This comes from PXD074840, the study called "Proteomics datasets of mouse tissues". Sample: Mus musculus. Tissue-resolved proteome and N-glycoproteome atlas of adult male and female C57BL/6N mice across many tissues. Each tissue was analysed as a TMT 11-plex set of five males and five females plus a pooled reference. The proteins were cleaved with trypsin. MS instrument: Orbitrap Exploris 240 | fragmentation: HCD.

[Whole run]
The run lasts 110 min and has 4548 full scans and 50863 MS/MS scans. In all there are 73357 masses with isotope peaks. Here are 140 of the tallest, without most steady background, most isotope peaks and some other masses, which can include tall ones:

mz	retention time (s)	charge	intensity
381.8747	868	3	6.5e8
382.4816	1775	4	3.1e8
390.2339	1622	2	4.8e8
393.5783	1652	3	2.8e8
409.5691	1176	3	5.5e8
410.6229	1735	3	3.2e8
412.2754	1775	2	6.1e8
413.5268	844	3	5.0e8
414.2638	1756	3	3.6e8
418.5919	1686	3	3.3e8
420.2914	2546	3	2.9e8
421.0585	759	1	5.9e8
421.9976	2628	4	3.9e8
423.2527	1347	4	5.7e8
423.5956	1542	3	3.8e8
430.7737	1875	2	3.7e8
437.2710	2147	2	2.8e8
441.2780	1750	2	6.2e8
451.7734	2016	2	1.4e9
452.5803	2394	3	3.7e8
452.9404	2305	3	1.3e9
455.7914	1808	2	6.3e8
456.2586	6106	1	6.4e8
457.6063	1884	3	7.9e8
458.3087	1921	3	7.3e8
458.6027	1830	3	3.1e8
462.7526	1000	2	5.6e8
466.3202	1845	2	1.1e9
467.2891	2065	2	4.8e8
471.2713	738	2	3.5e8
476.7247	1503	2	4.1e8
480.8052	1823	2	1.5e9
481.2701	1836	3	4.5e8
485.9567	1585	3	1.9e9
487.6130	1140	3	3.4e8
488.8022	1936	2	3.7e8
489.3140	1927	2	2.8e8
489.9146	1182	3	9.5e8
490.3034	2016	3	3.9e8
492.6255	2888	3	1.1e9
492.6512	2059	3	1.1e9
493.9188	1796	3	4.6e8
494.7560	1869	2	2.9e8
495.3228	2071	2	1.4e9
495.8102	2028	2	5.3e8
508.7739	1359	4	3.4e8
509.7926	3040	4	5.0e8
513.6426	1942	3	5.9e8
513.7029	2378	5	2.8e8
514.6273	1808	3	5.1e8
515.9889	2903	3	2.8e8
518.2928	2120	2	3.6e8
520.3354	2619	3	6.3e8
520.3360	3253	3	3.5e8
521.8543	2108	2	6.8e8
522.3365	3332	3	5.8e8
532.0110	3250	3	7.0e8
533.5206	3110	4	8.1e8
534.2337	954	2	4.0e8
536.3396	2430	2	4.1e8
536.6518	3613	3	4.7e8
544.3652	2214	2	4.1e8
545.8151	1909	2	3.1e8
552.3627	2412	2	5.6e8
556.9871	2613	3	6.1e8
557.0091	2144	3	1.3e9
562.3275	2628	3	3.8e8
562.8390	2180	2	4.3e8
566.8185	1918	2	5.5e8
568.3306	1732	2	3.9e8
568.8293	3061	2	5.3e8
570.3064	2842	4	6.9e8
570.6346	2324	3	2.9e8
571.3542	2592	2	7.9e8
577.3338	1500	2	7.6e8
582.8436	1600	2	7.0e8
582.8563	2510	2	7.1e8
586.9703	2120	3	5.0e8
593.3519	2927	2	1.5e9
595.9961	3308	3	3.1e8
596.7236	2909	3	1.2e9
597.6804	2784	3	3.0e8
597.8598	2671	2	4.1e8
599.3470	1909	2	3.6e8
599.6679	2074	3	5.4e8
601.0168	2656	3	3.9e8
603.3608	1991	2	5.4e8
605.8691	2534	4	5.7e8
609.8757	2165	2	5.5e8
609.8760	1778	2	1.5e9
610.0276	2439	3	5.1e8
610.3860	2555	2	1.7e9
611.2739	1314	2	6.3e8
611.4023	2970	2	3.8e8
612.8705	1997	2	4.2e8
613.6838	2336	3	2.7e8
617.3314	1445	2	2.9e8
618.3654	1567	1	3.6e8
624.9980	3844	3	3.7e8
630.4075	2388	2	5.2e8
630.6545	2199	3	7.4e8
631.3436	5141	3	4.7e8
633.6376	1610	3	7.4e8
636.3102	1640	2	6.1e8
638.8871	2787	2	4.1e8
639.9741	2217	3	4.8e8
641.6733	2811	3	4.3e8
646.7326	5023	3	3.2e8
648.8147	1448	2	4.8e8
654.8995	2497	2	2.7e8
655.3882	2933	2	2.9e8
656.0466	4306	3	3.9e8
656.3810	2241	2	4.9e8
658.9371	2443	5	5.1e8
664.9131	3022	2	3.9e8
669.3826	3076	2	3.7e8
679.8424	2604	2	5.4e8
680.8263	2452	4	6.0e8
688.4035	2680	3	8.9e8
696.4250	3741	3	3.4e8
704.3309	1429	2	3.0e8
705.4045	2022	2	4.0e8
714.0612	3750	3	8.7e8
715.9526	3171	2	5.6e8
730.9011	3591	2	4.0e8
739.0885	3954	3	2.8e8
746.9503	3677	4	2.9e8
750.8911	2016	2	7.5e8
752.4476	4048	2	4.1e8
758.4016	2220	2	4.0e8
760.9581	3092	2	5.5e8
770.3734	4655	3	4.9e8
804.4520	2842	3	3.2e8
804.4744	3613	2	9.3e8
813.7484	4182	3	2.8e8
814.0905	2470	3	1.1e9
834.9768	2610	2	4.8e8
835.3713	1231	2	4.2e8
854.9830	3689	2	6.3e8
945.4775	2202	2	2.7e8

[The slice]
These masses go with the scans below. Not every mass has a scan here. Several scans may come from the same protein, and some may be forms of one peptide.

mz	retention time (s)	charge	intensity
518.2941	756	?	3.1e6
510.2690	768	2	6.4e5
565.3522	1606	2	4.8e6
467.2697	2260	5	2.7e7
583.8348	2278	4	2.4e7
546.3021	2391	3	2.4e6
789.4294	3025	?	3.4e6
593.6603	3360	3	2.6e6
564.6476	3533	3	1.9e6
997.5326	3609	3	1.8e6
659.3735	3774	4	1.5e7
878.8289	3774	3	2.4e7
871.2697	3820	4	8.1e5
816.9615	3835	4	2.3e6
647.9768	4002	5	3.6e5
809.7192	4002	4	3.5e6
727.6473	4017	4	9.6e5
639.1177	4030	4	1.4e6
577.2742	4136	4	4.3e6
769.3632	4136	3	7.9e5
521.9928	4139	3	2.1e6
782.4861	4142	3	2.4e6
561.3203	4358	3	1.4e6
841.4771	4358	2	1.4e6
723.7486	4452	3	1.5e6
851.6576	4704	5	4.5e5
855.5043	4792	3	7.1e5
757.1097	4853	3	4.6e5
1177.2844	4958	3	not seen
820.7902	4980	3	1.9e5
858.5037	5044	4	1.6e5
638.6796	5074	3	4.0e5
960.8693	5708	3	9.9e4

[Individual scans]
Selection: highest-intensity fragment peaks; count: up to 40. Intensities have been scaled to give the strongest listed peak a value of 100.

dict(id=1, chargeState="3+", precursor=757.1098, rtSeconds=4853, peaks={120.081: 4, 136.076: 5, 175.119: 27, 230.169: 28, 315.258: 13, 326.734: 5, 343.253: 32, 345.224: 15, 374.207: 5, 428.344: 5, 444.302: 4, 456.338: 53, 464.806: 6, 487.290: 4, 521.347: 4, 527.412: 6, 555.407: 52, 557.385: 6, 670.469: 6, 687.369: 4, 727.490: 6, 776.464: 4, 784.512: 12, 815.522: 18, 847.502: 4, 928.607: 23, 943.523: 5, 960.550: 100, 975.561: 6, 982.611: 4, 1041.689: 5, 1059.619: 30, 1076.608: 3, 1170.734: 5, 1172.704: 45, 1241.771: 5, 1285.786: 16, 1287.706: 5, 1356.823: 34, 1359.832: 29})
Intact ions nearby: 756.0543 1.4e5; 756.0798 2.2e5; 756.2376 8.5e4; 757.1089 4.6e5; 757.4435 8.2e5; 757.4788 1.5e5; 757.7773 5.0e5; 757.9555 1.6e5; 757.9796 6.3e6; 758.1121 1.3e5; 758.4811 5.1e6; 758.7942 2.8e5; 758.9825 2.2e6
Ions assigned: 120.081 -> imm. F, 175.119 -> y1, 230.169 -> cleaved tag, 315.258 -> a1, 343.253 -> b1, 444.302 -> b2, 557.385 -> b3, 670.469 -> b4, 727.490 -> b5, 776.464 -> y6, 784.512 -> b6, 847.502 -> y7, 975.561 -> y9, 982.611 -> b8, 1076.608 -> y10, 1287.706 -> y12
Top hit: (+229.16)-LTLLGGPTPNTGAALEFVLR (prob. 0.99)
Protein: Collagen alpha-3(VI) chain (Col6a3, E9PWQ3)

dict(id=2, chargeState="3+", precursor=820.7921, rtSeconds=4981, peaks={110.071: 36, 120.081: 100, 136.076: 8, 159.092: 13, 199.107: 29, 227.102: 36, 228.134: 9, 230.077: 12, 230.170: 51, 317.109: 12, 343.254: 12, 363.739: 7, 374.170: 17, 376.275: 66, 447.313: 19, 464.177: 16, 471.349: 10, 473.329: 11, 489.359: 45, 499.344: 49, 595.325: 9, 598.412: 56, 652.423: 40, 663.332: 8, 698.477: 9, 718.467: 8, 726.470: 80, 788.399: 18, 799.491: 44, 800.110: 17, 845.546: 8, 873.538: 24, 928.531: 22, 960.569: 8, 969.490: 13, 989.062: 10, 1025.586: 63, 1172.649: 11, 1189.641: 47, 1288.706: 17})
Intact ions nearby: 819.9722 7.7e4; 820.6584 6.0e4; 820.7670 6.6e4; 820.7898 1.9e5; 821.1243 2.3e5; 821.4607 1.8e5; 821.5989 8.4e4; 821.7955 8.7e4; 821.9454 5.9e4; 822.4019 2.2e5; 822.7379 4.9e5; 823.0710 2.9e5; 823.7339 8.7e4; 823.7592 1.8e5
Ions assigned: 120.081 -> imm. F, 136.076 -> imm. Y, 199.107 -> internal PE-CO, 227.102 -> internal PE, 228.134 -> internal VQ, 230.077 -> internal ND, 230.170 -> cleaved tag, 317.109 -> internal SND, 343.254 -> b1, 374.170 -> internal FPE, 376.275 -> y1, 464.177 -> internal FSND, 471.349 -> a3, 489.359 -> y2, 499.344 -> b3, 598.412 -> b4, 652.423 -> y3, 698.477 -> a5, 726.470 -> b5, 799.491 -> y4, 845.546 -> a6, 873.538 -> b6, 928.531 -> y5, 960.569 -> b7, 1025.586 -> y6, 1172.649 -> y7, 1189.641 -> b9, 1288.706 -> b10
Top hit: (+229.16)-IGVVQFSNDVFPEFYLK(+229.16) (prob. 0.99)
Protein: Collagen alpha-3(VI) chain (Col6a3, E9PWQ3)

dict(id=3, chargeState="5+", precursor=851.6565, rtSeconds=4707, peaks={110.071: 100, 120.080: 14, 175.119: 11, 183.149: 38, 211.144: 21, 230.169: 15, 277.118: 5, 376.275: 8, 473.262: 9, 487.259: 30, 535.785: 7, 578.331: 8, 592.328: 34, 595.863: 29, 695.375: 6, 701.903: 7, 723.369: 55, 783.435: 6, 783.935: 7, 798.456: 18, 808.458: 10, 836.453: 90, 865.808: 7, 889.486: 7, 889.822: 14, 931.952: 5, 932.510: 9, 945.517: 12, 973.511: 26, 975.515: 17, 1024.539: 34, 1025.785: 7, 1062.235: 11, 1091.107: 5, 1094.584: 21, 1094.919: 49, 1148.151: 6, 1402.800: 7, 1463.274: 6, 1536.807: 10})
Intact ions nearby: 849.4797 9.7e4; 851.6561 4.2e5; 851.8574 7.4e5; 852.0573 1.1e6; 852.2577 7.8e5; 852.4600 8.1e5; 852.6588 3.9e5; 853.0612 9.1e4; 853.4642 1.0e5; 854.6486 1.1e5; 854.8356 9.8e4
Ions assigned: 110.071 -> imm. H, 120.080 -> imm. F, 175.119 -> y1, 183.149 -> internal PI-CO, 211.144 -> internal PI, 230.169 -> cleaved tag, 277.118 -> internal FE, 487.259 -> b6²⁺, 535.785 -> b7²⁺, 592.328 -> b3, 595.863 -> y8²⁺, 695.375 -> a4, 701.903 -> y10²⁺, 723.369 -> b4, 783.435 -> y11²⁺, 783.935 -> y11²⁺ isotope, 798.456 -> y16³⁺, 808.458 -> a5, 836.453 -> b5, 865.808 -> y18³⁺, 889.486 -> y19³⁺, 889.822 -> y19³⁺ isotope, 932.510 -> y20³⁺, 945.517 -> a6, 973.511 -> b6, 975.515 -> y21³⁺, 1024.539 -> y22³⁺, 1062.235 -> y23³⁺, 1091.107 -> y14²⁺, 1094.584 -> y24³⁺, 1094.919 -> y24³⁺ isotope, 1402.800 -> y10
Top hit: (+229.16)-FSQMLHPIFEEASDVIK(+229.16)EEYPDK(+229.16)NQVVFAR (prob. 0.99)
Protein: Endoplasmic reticulum resident protein 44 (Erp44, Q9D1Q6)

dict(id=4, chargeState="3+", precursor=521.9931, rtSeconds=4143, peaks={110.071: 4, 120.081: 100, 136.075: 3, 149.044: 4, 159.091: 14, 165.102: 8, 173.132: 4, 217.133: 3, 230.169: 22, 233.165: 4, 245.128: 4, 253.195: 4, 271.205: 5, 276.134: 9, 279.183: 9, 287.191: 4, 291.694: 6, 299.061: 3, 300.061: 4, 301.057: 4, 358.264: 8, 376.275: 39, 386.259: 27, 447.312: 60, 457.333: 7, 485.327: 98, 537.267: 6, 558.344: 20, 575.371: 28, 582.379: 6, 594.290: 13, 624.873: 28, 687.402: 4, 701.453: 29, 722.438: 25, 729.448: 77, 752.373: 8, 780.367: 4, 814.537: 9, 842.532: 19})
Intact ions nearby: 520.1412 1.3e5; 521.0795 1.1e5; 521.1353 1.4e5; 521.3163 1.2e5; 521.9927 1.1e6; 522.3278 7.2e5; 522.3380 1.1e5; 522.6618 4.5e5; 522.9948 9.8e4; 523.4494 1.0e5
Ions assigned: 120.081 -> imm. F, 217.133 -> internal PF-CO, 230.169 -> cleaved tag, 245.128 -> internal PF, 276.134 -> internal FQ, 287.191 -> b1, 358.264 -> a2, 376.275 -> y1, 386.259 -> b2, 447.312 -> y2, 457.333 -> a3, 485.327 -> b3, 558.344 -> y3-NH3, 575.371 -> y3, 582.379 -> b4, 701.453 -> a5, 722.438 -> y4, 729.448 -> b5, 814.537 -> a6, 842.532 -> b6
Top hit: (+229.16)-GVVPFIFQAK(+229.16) (prob. 0.99)
Protein: Collagen alpha-3(VI) chain (Col6a3, E9PWQ3)

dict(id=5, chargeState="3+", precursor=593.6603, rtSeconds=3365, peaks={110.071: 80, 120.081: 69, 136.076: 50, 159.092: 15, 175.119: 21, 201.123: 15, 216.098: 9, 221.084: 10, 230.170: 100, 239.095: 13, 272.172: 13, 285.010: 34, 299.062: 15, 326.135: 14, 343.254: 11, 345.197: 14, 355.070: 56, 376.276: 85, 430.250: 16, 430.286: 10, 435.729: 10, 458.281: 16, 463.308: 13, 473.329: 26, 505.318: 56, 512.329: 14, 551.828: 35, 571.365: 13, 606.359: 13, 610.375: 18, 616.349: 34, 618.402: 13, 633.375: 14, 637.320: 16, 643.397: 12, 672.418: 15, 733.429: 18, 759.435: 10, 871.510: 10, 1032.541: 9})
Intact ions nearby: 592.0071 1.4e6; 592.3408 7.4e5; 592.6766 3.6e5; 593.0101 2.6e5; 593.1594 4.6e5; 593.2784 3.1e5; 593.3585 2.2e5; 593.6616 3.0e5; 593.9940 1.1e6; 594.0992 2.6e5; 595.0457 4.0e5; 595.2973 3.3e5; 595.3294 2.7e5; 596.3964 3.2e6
Ions assigned: 110.071 -> imm. H, 120.081 -> imm. F, 230.170 -> cleaved tag, 376.276 -> y1, 463.308 -> y2, 610.375 -> y3, 637.320 -> b3, 1032.541 -> b7
Top hit: (+229.16)-MEFPLNAHFSK(+229.16) (prob. 0.99)
Protein: Collagen alpha-3(VI) chain (Col6a3, E9PWQ3)

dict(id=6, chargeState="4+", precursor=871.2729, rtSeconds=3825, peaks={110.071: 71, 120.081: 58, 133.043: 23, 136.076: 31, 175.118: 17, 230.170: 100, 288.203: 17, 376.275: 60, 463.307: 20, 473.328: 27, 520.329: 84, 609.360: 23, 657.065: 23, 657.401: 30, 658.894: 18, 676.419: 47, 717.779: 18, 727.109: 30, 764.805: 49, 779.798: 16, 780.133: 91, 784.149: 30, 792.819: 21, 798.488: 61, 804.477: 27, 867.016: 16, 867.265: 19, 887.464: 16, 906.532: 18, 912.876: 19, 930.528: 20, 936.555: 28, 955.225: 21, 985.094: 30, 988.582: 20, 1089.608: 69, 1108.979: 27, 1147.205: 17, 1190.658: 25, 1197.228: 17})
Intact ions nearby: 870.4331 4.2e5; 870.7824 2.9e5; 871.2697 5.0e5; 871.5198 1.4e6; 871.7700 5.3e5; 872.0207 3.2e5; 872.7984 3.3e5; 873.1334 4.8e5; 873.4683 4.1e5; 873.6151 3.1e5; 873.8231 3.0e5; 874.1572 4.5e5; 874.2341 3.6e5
Ions assigned: 230.170 -> cleaved tag, 376.275 -> y1, 463.307 -> y2, 520.329 -> y3, 609.360 -> internal PILTPS, 657.065 -> b13³⁺, 657.401 -> b13³⁺ isotope, 676.419 -> y5, 727.109 -> b15³⁺, 764.805 -> b16³⁺, 798.488 -> b17³⁺, 804.477 -> y7, 867.016 -> p-NH3⁴⁺, 867.265 -> p-NH3⁴⁺ isotope, 955.225 -> b23³⁺, 985.094 -> b13²⁺, 1089.608 -> y10, 1190.658 -> y11, 1197.228 -> b17²⁺
Top hit: (+229.16)-VIQLNREELSSLK(+229.16)PILTPSTGAGVGSK(+229.16) (prob. 0.90)
Protein: Collagen alpha-3(VI) chain (Col6a3, E9PWQ3)

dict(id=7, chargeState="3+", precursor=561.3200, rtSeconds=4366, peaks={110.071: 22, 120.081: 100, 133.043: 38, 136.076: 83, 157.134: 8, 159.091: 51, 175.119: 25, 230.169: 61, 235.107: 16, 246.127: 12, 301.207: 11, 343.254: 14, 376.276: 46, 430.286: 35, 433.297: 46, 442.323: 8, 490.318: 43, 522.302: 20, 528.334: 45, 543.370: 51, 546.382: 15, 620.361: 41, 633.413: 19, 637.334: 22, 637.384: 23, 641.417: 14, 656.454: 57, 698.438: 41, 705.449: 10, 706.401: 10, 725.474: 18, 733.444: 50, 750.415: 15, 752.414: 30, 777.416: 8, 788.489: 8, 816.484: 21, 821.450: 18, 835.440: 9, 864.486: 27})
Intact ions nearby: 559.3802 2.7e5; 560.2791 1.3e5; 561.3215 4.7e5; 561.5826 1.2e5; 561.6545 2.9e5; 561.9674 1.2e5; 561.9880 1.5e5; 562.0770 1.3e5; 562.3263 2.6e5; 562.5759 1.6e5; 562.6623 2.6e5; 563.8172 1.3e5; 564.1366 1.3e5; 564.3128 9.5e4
Ions assigned: 136.076 -> imm. Y, 175.119 -> y1, 230.169 -> cleaved tag, 301.207 -> b1, 522.302 -> y4, 528.334 -> b3, 637.334 -> y5, 641.417 -> b4, 698.438 -> b5, 750.415 -> y6, 821.450 -> y7
Top hit: (+229.16)-ALNLGYALDYALR (prob. 0.99)
Protein: Collagen alpha-3(VI) chain (Col6a3, E9PWQ3)

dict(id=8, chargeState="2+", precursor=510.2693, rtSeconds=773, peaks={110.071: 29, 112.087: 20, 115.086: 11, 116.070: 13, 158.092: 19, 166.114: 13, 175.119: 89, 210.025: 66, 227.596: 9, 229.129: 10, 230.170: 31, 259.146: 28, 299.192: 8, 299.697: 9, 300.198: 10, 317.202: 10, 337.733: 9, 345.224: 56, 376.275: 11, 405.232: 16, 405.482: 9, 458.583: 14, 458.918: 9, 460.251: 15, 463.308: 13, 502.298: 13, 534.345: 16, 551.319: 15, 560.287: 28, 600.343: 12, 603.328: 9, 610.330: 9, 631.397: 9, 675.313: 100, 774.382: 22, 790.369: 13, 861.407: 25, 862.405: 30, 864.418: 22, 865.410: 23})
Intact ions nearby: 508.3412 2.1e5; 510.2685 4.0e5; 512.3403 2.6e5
Ions assigned: 112.087 -> imm. R-NH3, 158.092 -> y1-NH3, 175.119 -> y1, 229.129 -> y2-NH3, 230.170 -> cleaved tag, 317.202 -> b1, 345.224 -> y3, 460.251 -> y4, 560.287 -> b3, 675.313 -> b4, 774.382 -> b5
Top hit: (+229.16)-SQDDVAR (prob. 0.70)
Protein: Collagen alpha-3(VI) chain (Col6a3, E9PWQ3), if the peptide is right

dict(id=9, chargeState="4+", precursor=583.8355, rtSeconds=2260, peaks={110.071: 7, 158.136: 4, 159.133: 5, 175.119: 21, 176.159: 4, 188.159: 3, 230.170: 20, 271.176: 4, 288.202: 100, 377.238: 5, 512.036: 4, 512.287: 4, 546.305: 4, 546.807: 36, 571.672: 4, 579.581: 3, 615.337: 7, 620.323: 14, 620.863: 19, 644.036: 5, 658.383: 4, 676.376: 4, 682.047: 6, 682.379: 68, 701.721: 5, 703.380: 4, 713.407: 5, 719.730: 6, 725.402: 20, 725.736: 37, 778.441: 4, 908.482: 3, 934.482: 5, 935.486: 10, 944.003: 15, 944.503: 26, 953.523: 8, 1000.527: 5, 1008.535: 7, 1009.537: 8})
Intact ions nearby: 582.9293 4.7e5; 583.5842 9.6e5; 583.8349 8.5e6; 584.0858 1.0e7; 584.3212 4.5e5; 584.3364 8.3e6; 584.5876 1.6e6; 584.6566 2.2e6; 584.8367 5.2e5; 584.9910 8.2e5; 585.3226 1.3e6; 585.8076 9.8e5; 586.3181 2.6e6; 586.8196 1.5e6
Ions assigned: 110.071 -> imm. H, 175.119 -> y1, 230.170 -> cleaved tag, 271.176 -> y2-NH3, 288.202 -> y2, 377.238 -> b1, 546.807 -> b6²⁺, 571.672 -> y10³⁺, 579.581 -> p-NH3⁴⁺, 615.337 -> b7²⁺, 620.323 -> b4, 620.863 -> y8²⁺, 644.036 -> b11³⁺, 682.379 -> b12³⁺, 703.380 -> internal TK(+229.16)ED
Top hit: (+229.16)-FAGDK(+229.16)DHLTK(+229.16)EDLR (prob. 0.99)
Protein: Protein S100-A10 (S100a10, P08207)

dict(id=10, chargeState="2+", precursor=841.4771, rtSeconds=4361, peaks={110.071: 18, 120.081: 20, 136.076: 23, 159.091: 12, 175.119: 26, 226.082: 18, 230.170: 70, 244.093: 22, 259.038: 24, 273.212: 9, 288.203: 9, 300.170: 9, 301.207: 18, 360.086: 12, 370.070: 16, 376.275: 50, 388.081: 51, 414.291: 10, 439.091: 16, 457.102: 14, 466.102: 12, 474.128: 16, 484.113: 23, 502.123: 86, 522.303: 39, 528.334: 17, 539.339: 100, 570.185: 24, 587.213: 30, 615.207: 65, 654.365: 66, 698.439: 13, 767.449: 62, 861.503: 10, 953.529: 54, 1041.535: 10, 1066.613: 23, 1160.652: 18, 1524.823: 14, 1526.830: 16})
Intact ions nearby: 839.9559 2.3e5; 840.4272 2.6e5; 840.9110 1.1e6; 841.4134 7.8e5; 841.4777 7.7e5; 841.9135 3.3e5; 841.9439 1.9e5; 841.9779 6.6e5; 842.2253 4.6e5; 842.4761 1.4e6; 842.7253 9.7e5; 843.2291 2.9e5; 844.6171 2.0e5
Same neutral mass as scan 7, at another charge and at about the same time. Shared peaks include scan 7's b1, b3, b5, y1 and y4.
Ions assigned: 136.076 -> imm. Y, 175.119 -> y1, 230.170 -> cleaved tag, 273.212 -> a1, 288.203 -> y2, 301.207 -> b1, 414.291 -> b2, 522.303 -> y4, 528.334 -> b3, 698.439 -> b5, 861.503 -> b6, 1041.535 -> y9, 1160.652 -> b9
Top hit: (+229.16)-ALNLGYALDYALR (prob. 0.99)
Protein: Collagen alpha-3(VI) chain (Col6a3, E9PWQ3)

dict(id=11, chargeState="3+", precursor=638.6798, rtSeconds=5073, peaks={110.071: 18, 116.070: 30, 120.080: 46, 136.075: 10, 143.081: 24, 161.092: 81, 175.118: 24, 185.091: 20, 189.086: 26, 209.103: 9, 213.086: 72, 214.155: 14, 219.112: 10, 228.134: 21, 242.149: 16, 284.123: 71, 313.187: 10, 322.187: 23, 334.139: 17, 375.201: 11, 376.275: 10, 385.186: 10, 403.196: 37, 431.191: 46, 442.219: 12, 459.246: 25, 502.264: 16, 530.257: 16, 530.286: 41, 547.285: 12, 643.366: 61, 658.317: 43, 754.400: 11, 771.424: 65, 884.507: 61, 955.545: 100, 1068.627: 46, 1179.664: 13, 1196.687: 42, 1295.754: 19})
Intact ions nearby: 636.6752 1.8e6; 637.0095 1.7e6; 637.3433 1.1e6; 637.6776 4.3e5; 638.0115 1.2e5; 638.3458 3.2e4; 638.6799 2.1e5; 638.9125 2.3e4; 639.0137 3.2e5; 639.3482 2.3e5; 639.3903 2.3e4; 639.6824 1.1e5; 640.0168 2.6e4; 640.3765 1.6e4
Ions assigned: no assignments
Top hit: no peptide assigned

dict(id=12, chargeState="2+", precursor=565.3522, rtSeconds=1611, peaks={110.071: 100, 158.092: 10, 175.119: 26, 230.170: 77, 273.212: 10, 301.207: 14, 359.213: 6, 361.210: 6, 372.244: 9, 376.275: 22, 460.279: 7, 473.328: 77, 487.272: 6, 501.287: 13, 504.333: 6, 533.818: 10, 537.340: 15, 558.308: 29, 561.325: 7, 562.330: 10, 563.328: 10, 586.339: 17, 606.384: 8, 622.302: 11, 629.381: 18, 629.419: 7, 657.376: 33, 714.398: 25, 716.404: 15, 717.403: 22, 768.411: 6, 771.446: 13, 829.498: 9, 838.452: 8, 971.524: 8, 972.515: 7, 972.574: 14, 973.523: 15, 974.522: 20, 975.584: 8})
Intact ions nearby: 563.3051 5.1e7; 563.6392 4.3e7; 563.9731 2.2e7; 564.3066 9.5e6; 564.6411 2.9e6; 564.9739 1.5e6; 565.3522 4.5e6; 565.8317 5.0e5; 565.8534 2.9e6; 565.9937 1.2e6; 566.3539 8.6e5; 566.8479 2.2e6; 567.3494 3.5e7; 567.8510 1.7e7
Ions assigned: 230.170 -> cleaved tag, 273.212 -> a1, 301.207 -> b1, 372.244 -> b2, 376.275 -> y1, 473.328 -> y2, 501.287 -> b3, 558.308 -> b4, 629.381 -> a5, 629.419 -> y4, 657.376 -> b5, 829.498 -> y6
Top hit: (+229.16)-AAEGVPK(+229.16) (prob. 0.99)
Protein: Collagen alpha-3(VI) chain (Col6a3, E9PWQ3)

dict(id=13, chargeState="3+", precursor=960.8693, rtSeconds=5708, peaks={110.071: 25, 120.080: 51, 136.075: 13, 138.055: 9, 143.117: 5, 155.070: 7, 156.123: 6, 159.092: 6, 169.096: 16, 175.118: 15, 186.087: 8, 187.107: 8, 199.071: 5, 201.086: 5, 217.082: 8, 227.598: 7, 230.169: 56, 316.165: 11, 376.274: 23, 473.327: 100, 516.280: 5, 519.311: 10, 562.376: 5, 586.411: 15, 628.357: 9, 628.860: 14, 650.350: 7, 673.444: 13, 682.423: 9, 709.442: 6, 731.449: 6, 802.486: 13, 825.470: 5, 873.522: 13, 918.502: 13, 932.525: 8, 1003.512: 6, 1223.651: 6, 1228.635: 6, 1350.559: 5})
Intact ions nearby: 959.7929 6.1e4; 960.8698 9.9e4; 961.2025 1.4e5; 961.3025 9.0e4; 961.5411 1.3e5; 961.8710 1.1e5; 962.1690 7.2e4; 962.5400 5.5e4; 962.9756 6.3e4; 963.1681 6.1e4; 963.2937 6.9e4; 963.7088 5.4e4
Ions assigned: 120.080 -> imm. F, 169.096 -> internal PA, 186.087 -> b2, 199.071 -> internal SE-H2O, 201.086 -> internal AE, 217.082 -> internal SE, 230.169 -> cleaved tag, 316.165 -> internal PAF, 376.274 -> y1, 473.327 -> y2, 586.411 -> y3, 673.444 -> y4, 802.486 -> y5, 873.522 -> y6
Top hit: NANPSELEQIVLSPAFILAAESLPK(+229.16) (prob. 0.90)
Protein: Collagen alpha-3(VI) chain (Col6a3, E9PWQ3)

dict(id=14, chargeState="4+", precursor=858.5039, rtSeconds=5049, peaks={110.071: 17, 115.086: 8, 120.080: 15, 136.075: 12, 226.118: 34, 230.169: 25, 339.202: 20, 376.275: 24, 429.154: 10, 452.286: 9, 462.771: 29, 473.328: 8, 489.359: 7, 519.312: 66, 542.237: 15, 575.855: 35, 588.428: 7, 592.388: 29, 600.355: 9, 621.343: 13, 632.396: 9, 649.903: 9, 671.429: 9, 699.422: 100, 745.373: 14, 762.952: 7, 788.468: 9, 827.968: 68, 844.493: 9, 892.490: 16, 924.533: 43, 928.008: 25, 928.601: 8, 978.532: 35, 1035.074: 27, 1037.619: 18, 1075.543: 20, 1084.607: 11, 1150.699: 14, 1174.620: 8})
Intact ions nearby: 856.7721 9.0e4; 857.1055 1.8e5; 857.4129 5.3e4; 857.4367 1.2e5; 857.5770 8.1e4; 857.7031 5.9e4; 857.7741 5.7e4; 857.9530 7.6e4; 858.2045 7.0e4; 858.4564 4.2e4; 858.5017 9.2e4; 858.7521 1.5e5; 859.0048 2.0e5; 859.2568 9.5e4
Ions assigned: 226.118 -> internal PQ, 230.169 -> cleaved tag, 339.202 -> internal PQL, 376.275 -> y1, 452.286 -> internal PQLL, 489.359 -> y2, 588.428 -> y3, 592.388 -> y9²⁺, 600.355 -> b4, 649.903 -> y10²⁺, 671.429 -> a5, 699.422 -> b5, 827.968 -> y14²⁺, 892.490 -> y15²⁺, 924.533 -> b7, 928.008 -> y16²⁺, 928.601 -> y7, 978.532 -> y17²⁺, 1035.074 -> y18²⁺, 1037.619 -> b8, 1084.607 -> y19²⁺, 1150.699 -> b9
Top hit: (+229.16)-IAEGVPQLLIVLTAEPSGDDVRGPSVVLK(+229.16) (prob. 0.99)
Protein: Collagen alpha-3(VI) chain (Col6a3, E9PWQ3)

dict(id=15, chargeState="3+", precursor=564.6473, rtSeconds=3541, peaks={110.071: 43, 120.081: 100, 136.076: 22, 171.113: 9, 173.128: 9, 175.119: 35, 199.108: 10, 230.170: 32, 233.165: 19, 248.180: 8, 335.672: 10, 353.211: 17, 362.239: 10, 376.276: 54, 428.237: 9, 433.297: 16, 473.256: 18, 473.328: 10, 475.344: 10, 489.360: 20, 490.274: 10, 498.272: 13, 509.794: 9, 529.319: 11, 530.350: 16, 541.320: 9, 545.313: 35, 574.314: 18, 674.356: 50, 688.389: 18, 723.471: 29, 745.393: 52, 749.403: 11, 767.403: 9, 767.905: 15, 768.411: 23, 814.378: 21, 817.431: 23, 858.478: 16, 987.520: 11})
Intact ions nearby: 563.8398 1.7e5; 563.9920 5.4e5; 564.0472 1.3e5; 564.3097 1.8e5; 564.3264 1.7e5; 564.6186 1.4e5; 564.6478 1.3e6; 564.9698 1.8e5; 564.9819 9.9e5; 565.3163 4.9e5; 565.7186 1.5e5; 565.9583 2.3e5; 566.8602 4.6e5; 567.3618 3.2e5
Ions assigned: 120.081 -> imm. F, 175.119 -> y1, 230.170 -> cleaved tag, 353.211 -> y5²⁺, 428.237 -> y3-NH3, 509.794 -> y8²⁺, 541.320 -> y4-NH3, 545.313 -> b3, 574.314 -> y9²⁺, 674.356 -> b4, 688.389 -> y5-NH3, 745.393 -> b5, 817.431 -> y6-NH3, 858.478 -> b6, 987.520 -> b7
Top hit: (+229.16)-SLDEAIEFINRR (prob. 0.99)
Protein: Aldehyde dehydrogenase family 3 member B2 (Aldh3b2, E9Q3E1)

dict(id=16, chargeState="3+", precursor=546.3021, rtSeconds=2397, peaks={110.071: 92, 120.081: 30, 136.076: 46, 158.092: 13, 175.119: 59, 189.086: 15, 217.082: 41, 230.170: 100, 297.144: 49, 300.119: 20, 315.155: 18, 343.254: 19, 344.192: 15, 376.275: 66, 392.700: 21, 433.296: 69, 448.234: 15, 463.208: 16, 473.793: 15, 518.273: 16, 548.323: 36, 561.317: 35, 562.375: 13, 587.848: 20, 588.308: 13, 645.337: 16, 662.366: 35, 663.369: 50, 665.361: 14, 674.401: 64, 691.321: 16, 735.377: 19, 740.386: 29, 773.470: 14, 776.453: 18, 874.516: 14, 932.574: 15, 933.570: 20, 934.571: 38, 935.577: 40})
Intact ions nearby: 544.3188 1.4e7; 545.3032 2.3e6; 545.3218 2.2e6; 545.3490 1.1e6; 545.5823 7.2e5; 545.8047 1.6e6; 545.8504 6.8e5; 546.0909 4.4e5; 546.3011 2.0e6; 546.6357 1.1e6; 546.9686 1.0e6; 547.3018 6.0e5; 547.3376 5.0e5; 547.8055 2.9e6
Ions assigned: 158.092 -> y1-NH3, 175.119 -> y1, 230.170 -> cleaved tag, 343.254 -> b1, 463.208 -> y3, 473.793 -> b4²⁺, 587.848 -> b6²⁺, 691.321 -> y5
Top hit: (+229.16)-IMK(+229.16)DLDQC(+57.02)R (prob. 0.90)
Protein: Protein S100-A10 (S100a10, P08207)

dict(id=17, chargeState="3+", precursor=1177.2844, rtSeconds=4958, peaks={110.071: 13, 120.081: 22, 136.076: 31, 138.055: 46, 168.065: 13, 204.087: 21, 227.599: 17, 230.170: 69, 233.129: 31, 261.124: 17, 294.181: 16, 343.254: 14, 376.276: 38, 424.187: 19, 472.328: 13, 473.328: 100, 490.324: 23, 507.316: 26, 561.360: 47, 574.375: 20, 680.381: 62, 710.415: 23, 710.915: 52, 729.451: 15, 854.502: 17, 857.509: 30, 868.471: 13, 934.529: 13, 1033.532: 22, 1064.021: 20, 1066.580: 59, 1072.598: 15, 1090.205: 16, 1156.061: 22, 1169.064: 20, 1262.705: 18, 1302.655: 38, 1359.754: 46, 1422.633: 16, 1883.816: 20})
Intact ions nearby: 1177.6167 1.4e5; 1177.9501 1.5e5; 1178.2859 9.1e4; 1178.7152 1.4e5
Ions assigned: no assignments
Top hit: none found

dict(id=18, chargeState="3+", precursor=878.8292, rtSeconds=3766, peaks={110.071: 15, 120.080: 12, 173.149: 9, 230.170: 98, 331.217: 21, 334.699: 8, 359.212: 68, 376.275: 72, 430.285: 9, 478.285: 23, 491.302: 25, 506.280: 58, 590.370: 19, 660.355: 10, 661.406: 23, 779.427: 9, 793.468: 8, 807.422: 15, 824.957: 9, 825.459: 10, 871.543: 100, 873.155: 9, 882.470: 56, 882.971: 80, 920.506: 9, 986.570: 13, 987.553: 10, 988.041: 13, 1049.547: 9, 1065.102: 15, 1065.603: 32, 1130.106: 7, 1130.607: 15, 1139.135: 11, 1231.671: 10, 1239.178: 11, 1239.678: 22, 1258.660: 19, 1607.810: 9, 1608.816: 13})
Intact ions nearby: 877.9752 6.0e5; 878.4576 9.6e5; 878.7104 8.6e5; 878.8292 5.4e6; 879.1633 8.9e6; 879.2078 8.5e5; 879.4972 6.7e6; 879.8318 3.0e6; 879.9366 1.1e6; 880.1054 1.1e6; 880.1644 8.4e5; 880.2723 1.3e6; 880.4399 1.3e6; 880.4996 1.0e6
Ions assigned: 120.080 -> imm. F, 230.170 -> cleaved tag, 331.217 -> a1, 359.212 -> b1, 376.275 -> y1, 478.285 -> a2, 491.302 -> y2, 506.280 -> b2, 590.370 -> y3, 660.355 -> b4, 661.406 -> y4, 779.427 -> a5, 793.468 -> y10²⁺, 807.422 -> b5, 824.957 -> b10²⁺, 825.459 -> b10²⁺ isotope, 871.543 -> y6, 873.155 -> p-NH3³⁺, 882.470 -> b11²⁺, 882.971 -> b11²⁺ isotope, 920.506 -> b6, 986.570 -> y7, 1049.547 -> b7, 1065.102 -> y15²⁺, 1065.603 -> y15²⁺ isotope, 1130.106 -> b16²⁺, 1130.607 -> b16²⁺ isotope
Top hit: (+229.16)-EFPGFLENQK(+229.16)DPLAVDK(+229.16) (prob. 0.99)
Protein: Protein S100-A10 (S100a10, P08207)

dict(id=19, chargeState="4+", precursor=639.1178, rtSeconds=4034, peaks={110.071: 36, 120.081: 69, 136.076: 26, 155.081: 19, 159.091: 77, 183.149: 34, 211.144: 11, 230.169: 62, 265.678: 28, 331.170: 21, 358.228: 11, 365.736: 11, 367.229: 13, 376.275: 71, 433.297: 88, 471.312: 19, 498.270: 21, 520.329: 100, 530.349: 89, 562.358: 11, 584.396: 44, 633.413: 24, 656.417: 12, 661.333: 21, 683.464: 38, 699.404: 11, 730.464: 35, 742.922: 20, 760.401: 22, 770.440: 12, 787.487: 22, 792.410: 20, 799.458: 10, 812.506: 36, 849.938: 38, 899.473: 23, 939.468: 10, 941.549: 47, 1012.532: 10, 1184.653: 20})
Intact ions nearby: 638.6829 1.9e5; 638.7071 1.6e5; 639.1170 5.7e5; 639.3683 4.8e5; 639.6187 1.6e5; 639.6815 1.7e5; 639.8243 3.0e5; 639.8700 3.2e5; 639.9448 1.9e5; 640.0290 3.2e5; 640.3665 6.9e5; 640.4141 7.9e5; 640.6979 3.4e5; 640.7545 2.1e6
Ions assigned: 110.071 -> imm. H, 120.081 -> imm. F, 136.076 -> imm. Y, 155.081 -> internal PG, 183.149 -> internal IP-CO, 211.144 -> internal IP, 230.169 -> cleaved tag, 265.678 -> y3²⁺, 331.170 -> b3²⁺, 367.229 -> b1, 376.275 -> y1, 433.297 -> y2, 498.270 -> b2, 530.349 -> y3, 661.333 -> b3, 760.401 -> b4, 849.938 -> b10²⁺, 899.473 -> b11²⁺
Top hit: (+229.16)-HMYVFGDFK(+229.16)DVLIPGK(+229.16) (prob. 0.99)
Protein: Endoplasmic reticulum resident protein 44 (Erp44, Q9D1Q6)

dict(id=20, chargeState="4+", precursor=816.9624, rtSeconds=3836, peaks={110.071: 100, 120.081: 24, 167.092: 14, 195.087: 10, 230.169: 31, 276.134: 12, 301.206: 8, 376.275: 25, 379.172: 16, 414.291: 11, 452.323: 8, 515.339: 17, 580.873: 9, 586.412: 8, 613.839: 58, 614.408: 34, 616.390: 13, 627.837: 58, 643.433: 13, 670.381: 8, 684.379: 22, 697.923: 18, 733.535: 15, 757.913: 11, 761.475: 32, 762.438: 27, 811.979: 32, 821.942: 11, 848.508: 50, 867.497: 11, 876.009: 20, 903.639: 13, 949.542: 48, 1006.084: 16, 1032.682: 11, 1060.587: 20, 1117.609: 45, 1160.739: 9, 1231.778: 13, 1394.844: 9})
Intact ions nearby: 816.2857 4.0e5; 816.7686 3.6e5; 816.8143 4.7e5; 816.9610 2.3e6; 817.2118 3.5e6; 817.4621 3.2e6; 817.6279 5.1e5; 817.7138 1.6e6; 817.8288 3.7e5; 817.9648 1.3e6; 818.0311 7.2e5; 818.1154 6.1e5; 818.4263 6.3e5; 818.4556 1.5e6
Ions assigned: 110.071 -> imm. H, 120.081 -> imm. F, 167.092 -> internal GH-CO, 195.087 -> internal GH, 230.169 -> cleaved tag, 276.134 -> internal FQ, 301.206 -> b1, 376.275 -> y1, 414.291 -> b2, 452.323 -> y4²⁺, 515.339 -> b3, 580.873 -> y6²⁺, 586.412 -> a4, 614.408 -> b4, 616.390 -> y7²⁺, 627.837 -> b10²⁺, 684.379 -> b11²⁺, 697.923 -> y8²⁺, 733.535 -> y2, 757.913 -> b12²⁺, 761.475 -> b5, 762.438 -> y9²⁺, 811.979 -> y10²⁺, 821.942 -> b13²⁺, 848.508 -> b6, 867.497 -> y11-NH3²⁺, 876.009 -> y11²⁺, 903.639 -> y4, 949.542 -> y12²⁺, 1006.084 -> y13²⁺, 1032.682 -> y5, 1060.587 -> b8, 1117.609 -> b9, 1160.739 -> y6, 1231.778 -> y7, 1394.844 -> y8
Top hit: (+229.16)-AITVFSPDGHLFQVEYAQEAVK(+229.16)K(+229.16) (prob. 0.99)
Protein: Proteasome subunit alpha type-7 (Psma7, Q9Z2U0) (or a close relative)

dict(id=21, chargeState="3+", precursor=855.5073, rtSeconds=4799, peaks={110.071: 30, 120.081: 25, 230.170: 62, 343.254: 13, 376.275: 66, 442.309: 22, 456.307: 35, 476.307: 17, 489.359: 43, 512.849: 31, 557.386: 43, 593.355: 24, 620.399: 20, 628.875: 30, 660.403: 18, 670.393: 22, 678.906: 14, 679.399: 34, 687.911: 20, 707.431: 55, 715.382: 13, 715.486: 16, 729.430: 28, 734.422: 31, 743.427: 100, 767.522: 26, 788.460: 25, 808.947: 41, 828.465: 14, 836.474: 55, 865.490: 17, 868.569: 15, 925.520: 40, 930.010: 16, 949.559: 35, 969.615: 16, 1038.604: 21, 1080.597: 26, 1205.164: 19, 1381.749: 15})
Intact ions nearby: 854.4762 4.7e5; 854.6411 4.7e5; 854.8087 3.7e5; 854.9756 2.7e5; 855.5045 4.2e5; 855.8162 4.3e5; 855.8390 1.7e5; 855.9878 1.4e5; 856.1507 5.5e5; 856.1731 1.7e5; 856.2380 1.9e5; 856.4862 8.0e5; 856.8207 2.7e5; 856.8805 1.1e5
Ions assigned: 110.071 -> imm. H, 230.170 -> cleaved tag, 343.254 -> b1, 557.386 -> b3, 660.403 -> y6, 767.522 -> b5, 788.460 -> y7, 868.569 -> b6, 925.520 -> y8, 969.615 -> b7, 1038.604 -> y9, 1381.749 -> y12
Top hit: (+229.16)-LLTPITTLTSQQIHQILASTR (prob. 0.99)
Protein: Collagen alpha-3(VI) chain (Col6a3, E9PWQ3)

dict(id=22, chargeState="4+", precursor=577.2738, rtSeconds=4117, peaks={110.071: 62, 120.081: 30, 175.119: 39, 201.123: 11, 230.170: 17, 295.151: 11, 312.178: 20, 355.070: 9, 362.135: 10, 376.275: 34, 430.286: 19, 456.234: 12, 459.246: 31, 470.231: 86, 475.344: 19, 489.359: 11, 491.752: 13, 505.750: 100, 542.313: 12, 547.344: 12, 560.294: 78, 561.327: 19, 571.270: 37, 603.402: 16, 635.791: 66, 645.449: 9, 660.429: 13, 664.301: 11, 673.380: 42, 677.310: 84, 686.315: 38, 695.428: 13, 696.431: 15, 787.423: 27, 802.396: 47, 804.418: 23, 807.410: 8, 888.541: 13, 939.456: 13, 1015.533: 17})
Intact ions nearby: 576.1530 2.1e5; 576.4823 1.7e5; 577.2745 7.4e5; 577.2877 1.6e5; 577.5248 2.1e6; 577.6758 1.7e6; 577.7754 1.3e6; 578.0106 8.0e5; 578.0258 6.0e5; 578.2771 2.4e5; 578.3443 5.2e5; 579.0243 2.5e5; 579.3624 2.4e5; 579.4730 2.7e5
Ions assigned: 110.071 -> imm. H, 120.081 -> imm. F, 175.119 -> y1, 230.170 -> cleaved tag, 295.151 -> y2-NH3, 312.178 -> y2, 362.135 -> internal MET, 459.246 -> y3, 470.231 -> b6²⁺, 505.750 -> b7²⁺, 542.313 -> b3, 560.294 -> y4, 571.270 -> b8²⁺, 635.791 -> b9²⁺, 673.380 -> y5, 677.310 -> b10-H2O²⁺, 686.315 -> b10²⁺, 802.396 -> b5, 804.418 -> y6, 939.456 -> b6
Top hit: (+229.16)-PSQMEHAMETMMLTFHR (prob. 0.99)
Protein: Protein S100-A10 (S100a10, P08207)
Looks chimeric with: (+229.16)-ISMPEIDLNLK(+229.16) (3+, m/z 577.68): 376.275 -> y1, 430.286 -> b2, 489.359 -> y2, 561.327 -> b3, 603.402 -> y3, 787.423 -> b5, 1015.533 -> b7

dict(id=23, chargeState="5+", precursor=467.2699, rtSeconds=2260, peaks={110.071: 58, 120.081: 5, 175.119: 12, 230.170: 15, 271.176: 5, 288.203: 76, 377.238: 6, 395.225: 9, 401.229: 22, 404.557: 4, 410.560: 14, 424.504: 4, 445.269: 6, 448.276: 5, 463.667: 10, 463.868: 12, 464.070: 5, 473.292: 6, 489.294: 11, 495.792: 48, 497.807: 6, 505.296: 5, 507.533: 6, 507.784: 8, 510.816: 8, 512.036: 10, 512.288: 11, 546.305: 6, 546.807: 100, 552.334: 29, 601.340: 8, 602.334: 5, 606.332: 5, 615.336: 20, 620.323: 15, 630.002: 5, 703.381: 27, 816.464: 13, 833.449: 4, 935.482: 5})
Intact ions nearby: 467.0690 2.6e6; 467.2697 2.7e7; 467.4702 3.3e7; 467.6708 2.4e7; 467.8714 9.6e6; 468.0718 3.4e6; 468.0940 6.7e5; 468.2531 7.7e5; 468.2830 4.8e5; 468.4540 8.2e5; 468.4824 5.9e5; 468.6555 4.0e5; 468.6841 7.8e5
Same neutral mass as scan 9, at another charge and at about the same time. Recurring here: that scan's b1, b4, b6²⁺, b7²⁺, y1 and y2.
Ions assigned: 110.071 -> imm. H, 120.081 -> imm. F, 175.119 -> y1, 230.170 -> cleaved tag, 271.176 -> y2-NH3, 288.203 -> y2, 377.238 -> b1, 410.560 -> b7³⁺, 445.269 -> y5²⁺, 448.276 -> b2, 463.667 -> p-H2O⁵⁺, 463.868 -> p-NH3⁵⁺, 464.070 -> p-NH3⁵⁺ isotope, 473.292 -> internal DK(+229.16), 489.294 -> b5²⁺, 495.792 -> y6²⁺, 505.296 -> b3, 546.807 -> b6²⁺, 552.334 -> y7²⁺, 602.334 -> internal K(+229.16)ED, 606.332 -> b7-H2O²⁺, 615.336 -> b7²⁺, 620.323 -> b4, 703.381 -> internal TK(+229.16)ED
Top hit: (+229.16)-FAGDK(+229.16)DHLTK(+229.16)EDLR (prob. 0.99)
Protein: Protein S100-A10 (S100a10, P08207)

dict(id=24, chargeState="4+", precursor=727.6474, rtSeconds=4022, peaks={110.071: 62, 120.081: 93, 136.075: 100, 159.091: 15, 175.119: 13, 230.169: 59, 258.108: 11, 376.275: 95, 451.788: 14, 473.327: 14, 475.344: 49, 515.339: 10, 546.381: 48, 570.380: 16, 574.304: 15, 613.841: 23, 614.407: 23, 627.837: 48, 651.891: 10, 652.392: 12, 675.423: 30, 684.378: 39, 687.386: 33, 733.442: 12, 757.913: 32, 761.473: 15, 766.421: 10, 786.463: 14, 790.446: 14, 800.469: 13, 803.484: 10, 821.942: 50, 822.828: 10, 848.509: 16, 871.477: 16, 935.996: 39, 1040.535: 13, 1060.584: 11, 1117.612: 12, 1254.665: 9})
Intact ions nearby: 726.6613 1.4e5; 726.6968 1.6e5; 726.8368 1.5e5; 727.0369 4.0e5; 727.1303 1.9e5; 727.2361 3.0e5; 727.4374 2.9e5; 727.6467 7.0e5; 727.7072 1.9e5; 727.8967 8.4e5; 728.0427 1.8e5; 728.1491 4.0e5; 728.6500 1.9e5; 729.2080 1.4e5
Compared with scan 20, this peptide measures about 357.26 Da lighter. The peaks in common include scan 20's b6, b8, b9, b10²⁺, b11²⁺, b12²⁺, b13²⁺ and y1. Moved by the same mass: that scan's y4 to 546.381 (y3 here), y5 to 675.423 (y4 here), y6 to 803.484 (y5 here).
Ions assigned: 110.071 -> imm. H, 120.081 -> imm. F, 136.075 -> imm. Y, 230.169 -> cleaved tag, 258.108 -> internal QE, 376.275 -> y1, 475.344 -> y2, 515.339 -> b3, 546.381 -> y3, 614.407 -> b4, 627.837 -> b10²⁺, 675.423 -> y4, 684.378 -> b11²⁺, 757.913 -> b12²⁺, 761.473 -> b5, 803.484 -> y5, 821.942 -> b13²⁺, 848.509 -> b6, 871.477 -> b14²⁺, 935.996 -> b15²⁺, 1060.584 -> b8, 1117.612 -> b9, 1254.665 -> b10
Top hit: (+229.16)-AITVFSPDGHLFQVEYAQEAVK(+229.16) (prob. 0.99)
Protein: Proteasome subunit alpha type-7 (Psma7, Q9Z2U0) (or a close relative)

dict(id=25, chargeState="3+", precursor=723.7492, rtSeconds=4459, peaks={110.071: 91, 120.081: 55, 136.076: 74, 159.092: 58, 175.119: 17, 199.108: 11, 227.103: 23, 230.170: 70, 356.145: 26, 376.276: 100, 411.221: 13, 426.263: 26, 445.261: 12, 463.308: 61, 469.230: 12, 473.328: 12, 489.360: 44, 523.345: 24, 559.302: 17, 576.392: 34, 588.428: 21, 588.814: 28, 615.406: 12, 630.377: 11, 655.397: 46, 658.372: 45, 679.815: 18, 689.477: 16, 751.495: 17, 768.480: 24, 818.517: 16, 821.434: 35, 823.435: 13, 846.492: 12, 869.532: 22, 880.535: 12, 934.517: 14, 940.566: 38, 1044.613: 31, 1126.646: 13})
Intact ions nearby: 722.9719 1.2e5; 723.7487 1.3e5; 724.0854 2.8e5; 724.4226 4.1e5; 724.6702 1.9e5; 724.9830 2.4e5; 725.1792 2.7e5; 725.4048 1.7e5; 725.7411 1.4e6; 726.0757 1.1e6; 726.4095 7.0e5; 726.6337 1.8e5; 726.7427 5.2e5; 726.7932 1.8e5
Ions assigned: 136.076 -> imm. Y, 230.170 -> cleaved tag, 376.276 -> y1, 489.360 -> y2, 559.302 -> b4, 588.428 -> y3, 630.377 -> a5, 658.372 -> b5, 751.495 -> y4, 821.434 -> b6, 880.535 -> y5, 934.517 -> b7
Top hit: (+229.16)-GGSQVYIGNALEYVLK(+229.16) (prob. 0.99)
Protein: Collagen alpha-3(VI) chain (Col6a3, E9PWQ3)

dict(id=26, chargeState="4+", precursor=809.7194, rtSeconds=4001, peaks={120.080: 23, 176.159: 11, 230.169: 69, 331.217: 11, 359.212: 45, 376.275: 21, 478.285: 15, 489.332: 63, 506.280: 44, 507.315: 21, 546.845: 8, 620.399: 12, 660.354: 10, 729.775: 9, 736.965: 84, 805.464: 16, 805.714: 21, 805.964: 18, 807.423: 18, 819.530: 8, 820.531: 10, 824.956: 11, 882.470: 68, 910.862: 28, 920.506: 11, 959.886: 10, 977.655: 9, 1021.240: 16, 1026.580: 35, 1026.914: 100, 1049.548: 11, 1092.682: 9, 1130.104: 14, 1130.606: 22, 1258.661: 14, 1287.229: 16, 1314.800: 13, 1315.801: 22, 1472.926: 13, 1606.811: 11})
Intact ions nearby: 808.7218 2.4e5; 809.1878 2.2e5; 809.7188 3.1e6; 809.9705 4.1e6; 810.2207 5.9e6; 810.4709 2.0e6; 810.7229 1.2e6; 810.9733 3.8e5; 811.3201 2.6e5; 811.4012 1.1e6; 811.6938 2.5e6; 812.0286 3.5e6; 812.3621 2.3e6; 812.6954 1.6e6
Relative to scan 18, this peptide measures about 601.38 Da heavier. Shared peaks include that scan's b4, b5, b6, b7, b10²⁺, b11²⁺, b16²⁺ and y1. Shifted by that mass: that scan's y2 to 1092.682 (y5 here), y6 to 1472.926 (y9 here).
Ions assigned: 120.080 -> imm. F, 230.169 -> cleaved tag, 331.217 -> a1, 359.212 -> b1, 376.275 -> y1, 478.285 -> a2, 489.332 -> y4²⁺, 506.280 -> b2, 507.315 -> y2, 546.845 -> y5²⁺, 620.399 -> y3, 660.354 -> b4, 729.775 -> y13³⁺, 736.965 -> y9²⁺, 805.464 -> p-NH3⁴⁺, 805.714 -> p-NH3⁴⁺ isotope, 805.964 -> p-NH3⁴⁺ 2nd isotope, 807.423 -> b5, 824.956 -> b10²⁺, 882.470 -> b11²⁺, 910.862 -> y18³⁺, 920.506 -> b6, 959.886 -> y19³⁺, 977.655 -> y4, 1049.548 -> b7, 1092.682 -> y5, 1130.104 -> b16²⁺, 1130.606 -> b16²⁺ isotope, 1472.926 -> y9
Top hit: (+229.16)-EFPGFLENQK(+229.16)DPLAVDK(+229.16)IMK(+229.16) (prob. 0.99)
Protein: Protein S100-A10 (S100a10, P08207)

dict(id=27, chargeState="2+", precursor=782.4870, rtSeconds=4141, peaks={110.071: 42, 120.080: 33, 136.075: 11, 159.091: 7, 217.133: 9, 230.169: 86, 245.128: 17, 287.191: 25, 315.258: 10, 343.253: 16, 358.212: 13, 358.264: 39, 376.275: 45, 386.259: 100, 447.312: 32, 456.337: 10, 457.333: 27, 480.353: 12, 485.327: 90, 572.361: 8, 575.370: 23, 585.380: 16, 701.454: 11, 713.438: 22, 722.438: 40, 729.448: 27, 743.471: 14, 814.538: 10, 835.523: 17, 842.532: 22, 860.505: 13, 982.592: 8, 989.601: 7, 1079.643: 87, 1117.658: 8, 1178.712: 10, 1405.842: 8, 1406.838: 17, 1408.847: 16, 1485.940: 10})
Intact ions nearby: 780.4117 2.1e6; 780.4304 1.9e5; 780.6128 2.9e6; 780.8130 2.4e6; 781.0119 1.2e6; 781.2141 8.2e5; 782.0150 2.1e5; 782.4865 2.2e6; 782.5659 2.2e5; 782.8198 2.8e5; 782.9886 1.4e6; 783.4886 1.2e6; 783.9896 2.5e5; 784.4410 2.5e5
The same neutral mass as scan 4, in a different charge state and at about the same time. Shared peaks include that scan's b2, b3, b5, b6, y1, y2, y3 and y4.
Ions assigned: 120.080 -> imm. F, 217.133 -> internal PF-CO, 230.169 -> cleaved tag, 245.128 -> internal PF, 287.191 -> b1, 358.212 -> internal PFI, 358.264 -> a2, 376.275 -> y1, 386.259 -> b2, 447.312 -> y2, 457.333 -> a3, 485.327 -> b3, 575.370 -> y3, 701.454 -> a5, 722.438 -> y4, 729.448 -> b5, 814.538 -> a6, 835.523 -> y5, 842.532 -> b6, 982.592 -> y6, 989.601 -> b7, 1079.643 -> y7, 1117.658 -> b8, 1178.712 -> y8
Top hit: (+229.16)-GVVPFIFQAK(+229.16) (prob. 0.99)
Protein: Collagen alpha-3(VI) chain (Col6a3, E9PWQ3)
Looks chimeric with: (+229.16)-ILEQFPGGSIDLLK(+229.16)K(+229.16) (3+, m/z 782.49): 456.337 -> b2, 585.380 -> b3, 713.438 -> b4, 860.505 -> b5, 1485.940 -> y10

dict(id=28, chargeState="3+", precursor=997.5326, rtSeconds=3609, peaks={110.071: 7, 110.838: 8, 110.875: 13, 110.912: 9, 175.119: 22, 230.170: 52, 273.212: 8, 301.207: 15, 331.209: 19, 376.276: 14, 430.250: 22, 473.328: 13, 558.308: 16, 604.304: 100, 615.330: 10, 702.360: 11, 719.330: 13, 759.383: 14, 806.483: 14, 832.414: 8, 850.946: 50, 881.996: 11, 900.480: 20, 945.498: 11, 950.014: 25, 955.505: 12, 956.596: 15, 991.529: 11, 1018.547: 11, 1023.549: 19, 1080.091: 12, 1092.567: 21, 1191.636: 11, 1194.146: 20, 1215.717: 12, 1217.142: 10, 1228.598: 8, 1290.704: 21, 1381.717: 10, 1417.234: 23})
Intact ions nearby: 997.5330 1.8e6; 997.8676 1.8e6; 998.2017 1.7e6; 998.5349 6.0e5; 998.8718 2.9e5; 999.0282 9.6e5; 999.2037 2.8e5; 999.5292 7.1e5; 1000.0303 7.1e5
Ions assigned: 175.119 -> y1, 230.170 -> cleaved tag, 273.212 -> a1, 301.207 -> b1, 331.209 -> y3, 430.250 -> b2, 558.308 -> b3, 604.304 -> y6, 615.330 -> b4, 702.360 -> b5, 719.330 -> y7, 759.383 -> b6, 832.414 -> y8, 850.946 -> b13²⁺, 881.996 -> y14²⁺, 900.480 -> b14²⁺, 945.498 -> y9, 950.014 -> b15²⁺, 955.505 -> b8, 991.529 -> p-H2O³⁺, 1018.547 -> y17²⁺, 1023.549 -> b16²⁺, 1080.091 -> b17²⁺, 1092.567 -> y10, 1191.636 -> y11, 1194.146 -> b19²⁺, 1217.142 -> y22²⁺, 1228.598 -> b11, 1290.704 -> y12
Top hit: (+229.16)-AEQGSGPVSGEK(+229.16)DVVFLIDGSEGVR (prob. 0.99)
Protein: Collagen alpha-3(VI) chain (Col6a3, E9PWQ3)

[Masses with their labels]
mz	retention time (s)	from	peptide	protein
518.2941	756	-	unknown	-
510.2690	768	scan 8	(+229.16)-SQDDVAR (uncertain)	Col6a3, if the peptide is right
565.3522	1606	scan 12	(+229.16)-AAEGVPK(+229.16)	Col6a3
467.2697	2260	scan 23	(+229.16)-FAGDK(+229.16)DHLTK(+229.16)EDLR	S100a10
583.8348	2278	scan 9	(+229.16)-FAGDK(+229.16)DHLTK(+229.16)EDLR	S100a10
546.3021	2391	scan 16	(+229.16)-IMK(+229.16)DLDQC(+57.02)R	S100a10
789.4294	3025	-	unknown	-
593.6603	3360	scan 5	(+229.16)-MEFPLNAHFSK(+229.16)	Col6a3
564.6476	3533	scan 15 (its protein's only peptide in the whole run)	(+229.16)-SLDEAIEFINRR	Aldh3b2 (rests on one peptide)
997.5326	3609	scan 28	(+229.16)-AEQGSGPVSGEK(+229.16)DVVFLIDGSEGVR	Col6a3
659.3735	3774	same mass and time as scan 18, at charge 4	(+229.16)-EFPGFLENQK(+229.16)DPLAVDK(+229.16)	S100a10
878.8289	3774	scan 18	(+229.16)-EFPGFLENQK(+229.16)DPLAVDK(+229.16)	S100a10
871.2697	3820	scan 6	(+229.16)-VIQLNREELSSLK(+229.16)PILTPSTGAGVGSK(+229.16)	Col6a3
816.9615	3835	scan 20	(+229.16)-AITVFSPDGHLFQVEYAQEAVK(+229.16)K(+229.16)	Psma7 (or a close relative)
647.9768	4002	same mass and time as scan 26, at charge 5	(+229.16)-EFPGFLENQK(+229.16)DPLAVDK(+229.16)IMK(+229.16)	S100a10
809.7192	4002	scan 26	(+229.16)-EFPGFLENQK(+229.16)DPLAVDK(+229.16)IMK(+229.16)	S100a10
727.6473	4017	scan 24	(+229.16)-AITVFSPDGHLFQVEYAQEAVK(+229.16)	Psma7 (or a close relative)
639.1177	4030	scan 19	(+229.16)-HMYVFGDFK(+229.16)DVLIPGK(+229.16)	Erp44
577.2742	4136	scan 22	(+229.16)-PSQMEHAMETMMLTFHR	S100a10
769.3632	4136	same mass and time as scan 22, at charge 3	(+229.16)-PSQMEHAMETMMLTFHR	S100a10
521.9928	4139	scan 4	(+229.16)-GVVPFIFQAK(+229.16)	Col6a3
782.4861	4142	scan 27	(+229.16)-GVVPFIFQAK(+229.16)	Col6a3
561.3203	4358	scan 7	(+229.16)-ALNLGYALDYALR	Col6a3
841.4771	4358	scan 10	(+229.16)-ALNLGYALDYALR	Col6a3
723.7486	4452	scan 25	(+229.16)-GGSQVYIGNALEYVLK(+229.16)	Col6a3
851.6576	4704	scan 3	(+229.16)-FSQMLHPIFEEASDVIK(+229.16)EEYPDK(+229.16)NQVVFAR	Erp44
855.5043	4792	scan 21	(+229.16)-LLTPITTLTSQQIHQILASTR	Col6a3
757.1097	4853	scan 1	(+229.16)-LTLLGGPTPNTGAALEFVLR	Col6a3
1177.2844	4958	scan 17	unknown	-
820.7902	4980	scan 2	(+229.16)-IGVVQFSNDVFPEFYLK(+229.16)	Col6a3
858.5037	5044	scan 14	(+229.16)-IAEGVPQLLIVLTAEPSGDDVRGPSVVLK(+229.16)	Col6a3
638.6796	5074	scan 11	unknown	-
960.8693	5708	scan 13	NANPSELEQIVLSPAFILAAESLPK(+229.16)	Col6a3

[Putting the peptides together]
- Scans 1, 2, 4, 5, 6, 7, 10, 12, 13, 14, 21, 25, 27 and 28: 12 peptides of Collagen alpha-3(VI) chain (Col6a3, E9PWQ3). These scans cover residues 544-550, 912-924, 966-1000, 1014-1038, 1095-1114, 1125-1153, 1202-1228, 1279-1289, 1303-1318, 1401-1421 and 1472-1488 of its 3284 residues. Scan 8 may belong here too.
- Scans 3 and 19: 2 peptides of Endoplasmic reticulum resident protein 44 (Erp44, Q9D1Q6). These scans cover residues 60-89 and 328-343 of its 406 residues.
- Scans 9, 16, 18, 22, 23 and 26: 5 peptides of Protein S100-A10 (S100a10, P08207). These scans cover residues 2-32 and 38-63 of its 97 residues.
- Scans 20 and 24: 2 peptides of Proteasome subunit alpha type-7 (Psma7, Q9Z2U0). These scans cover residues 6-28 of its 248 residues. Each could also come from a close relative.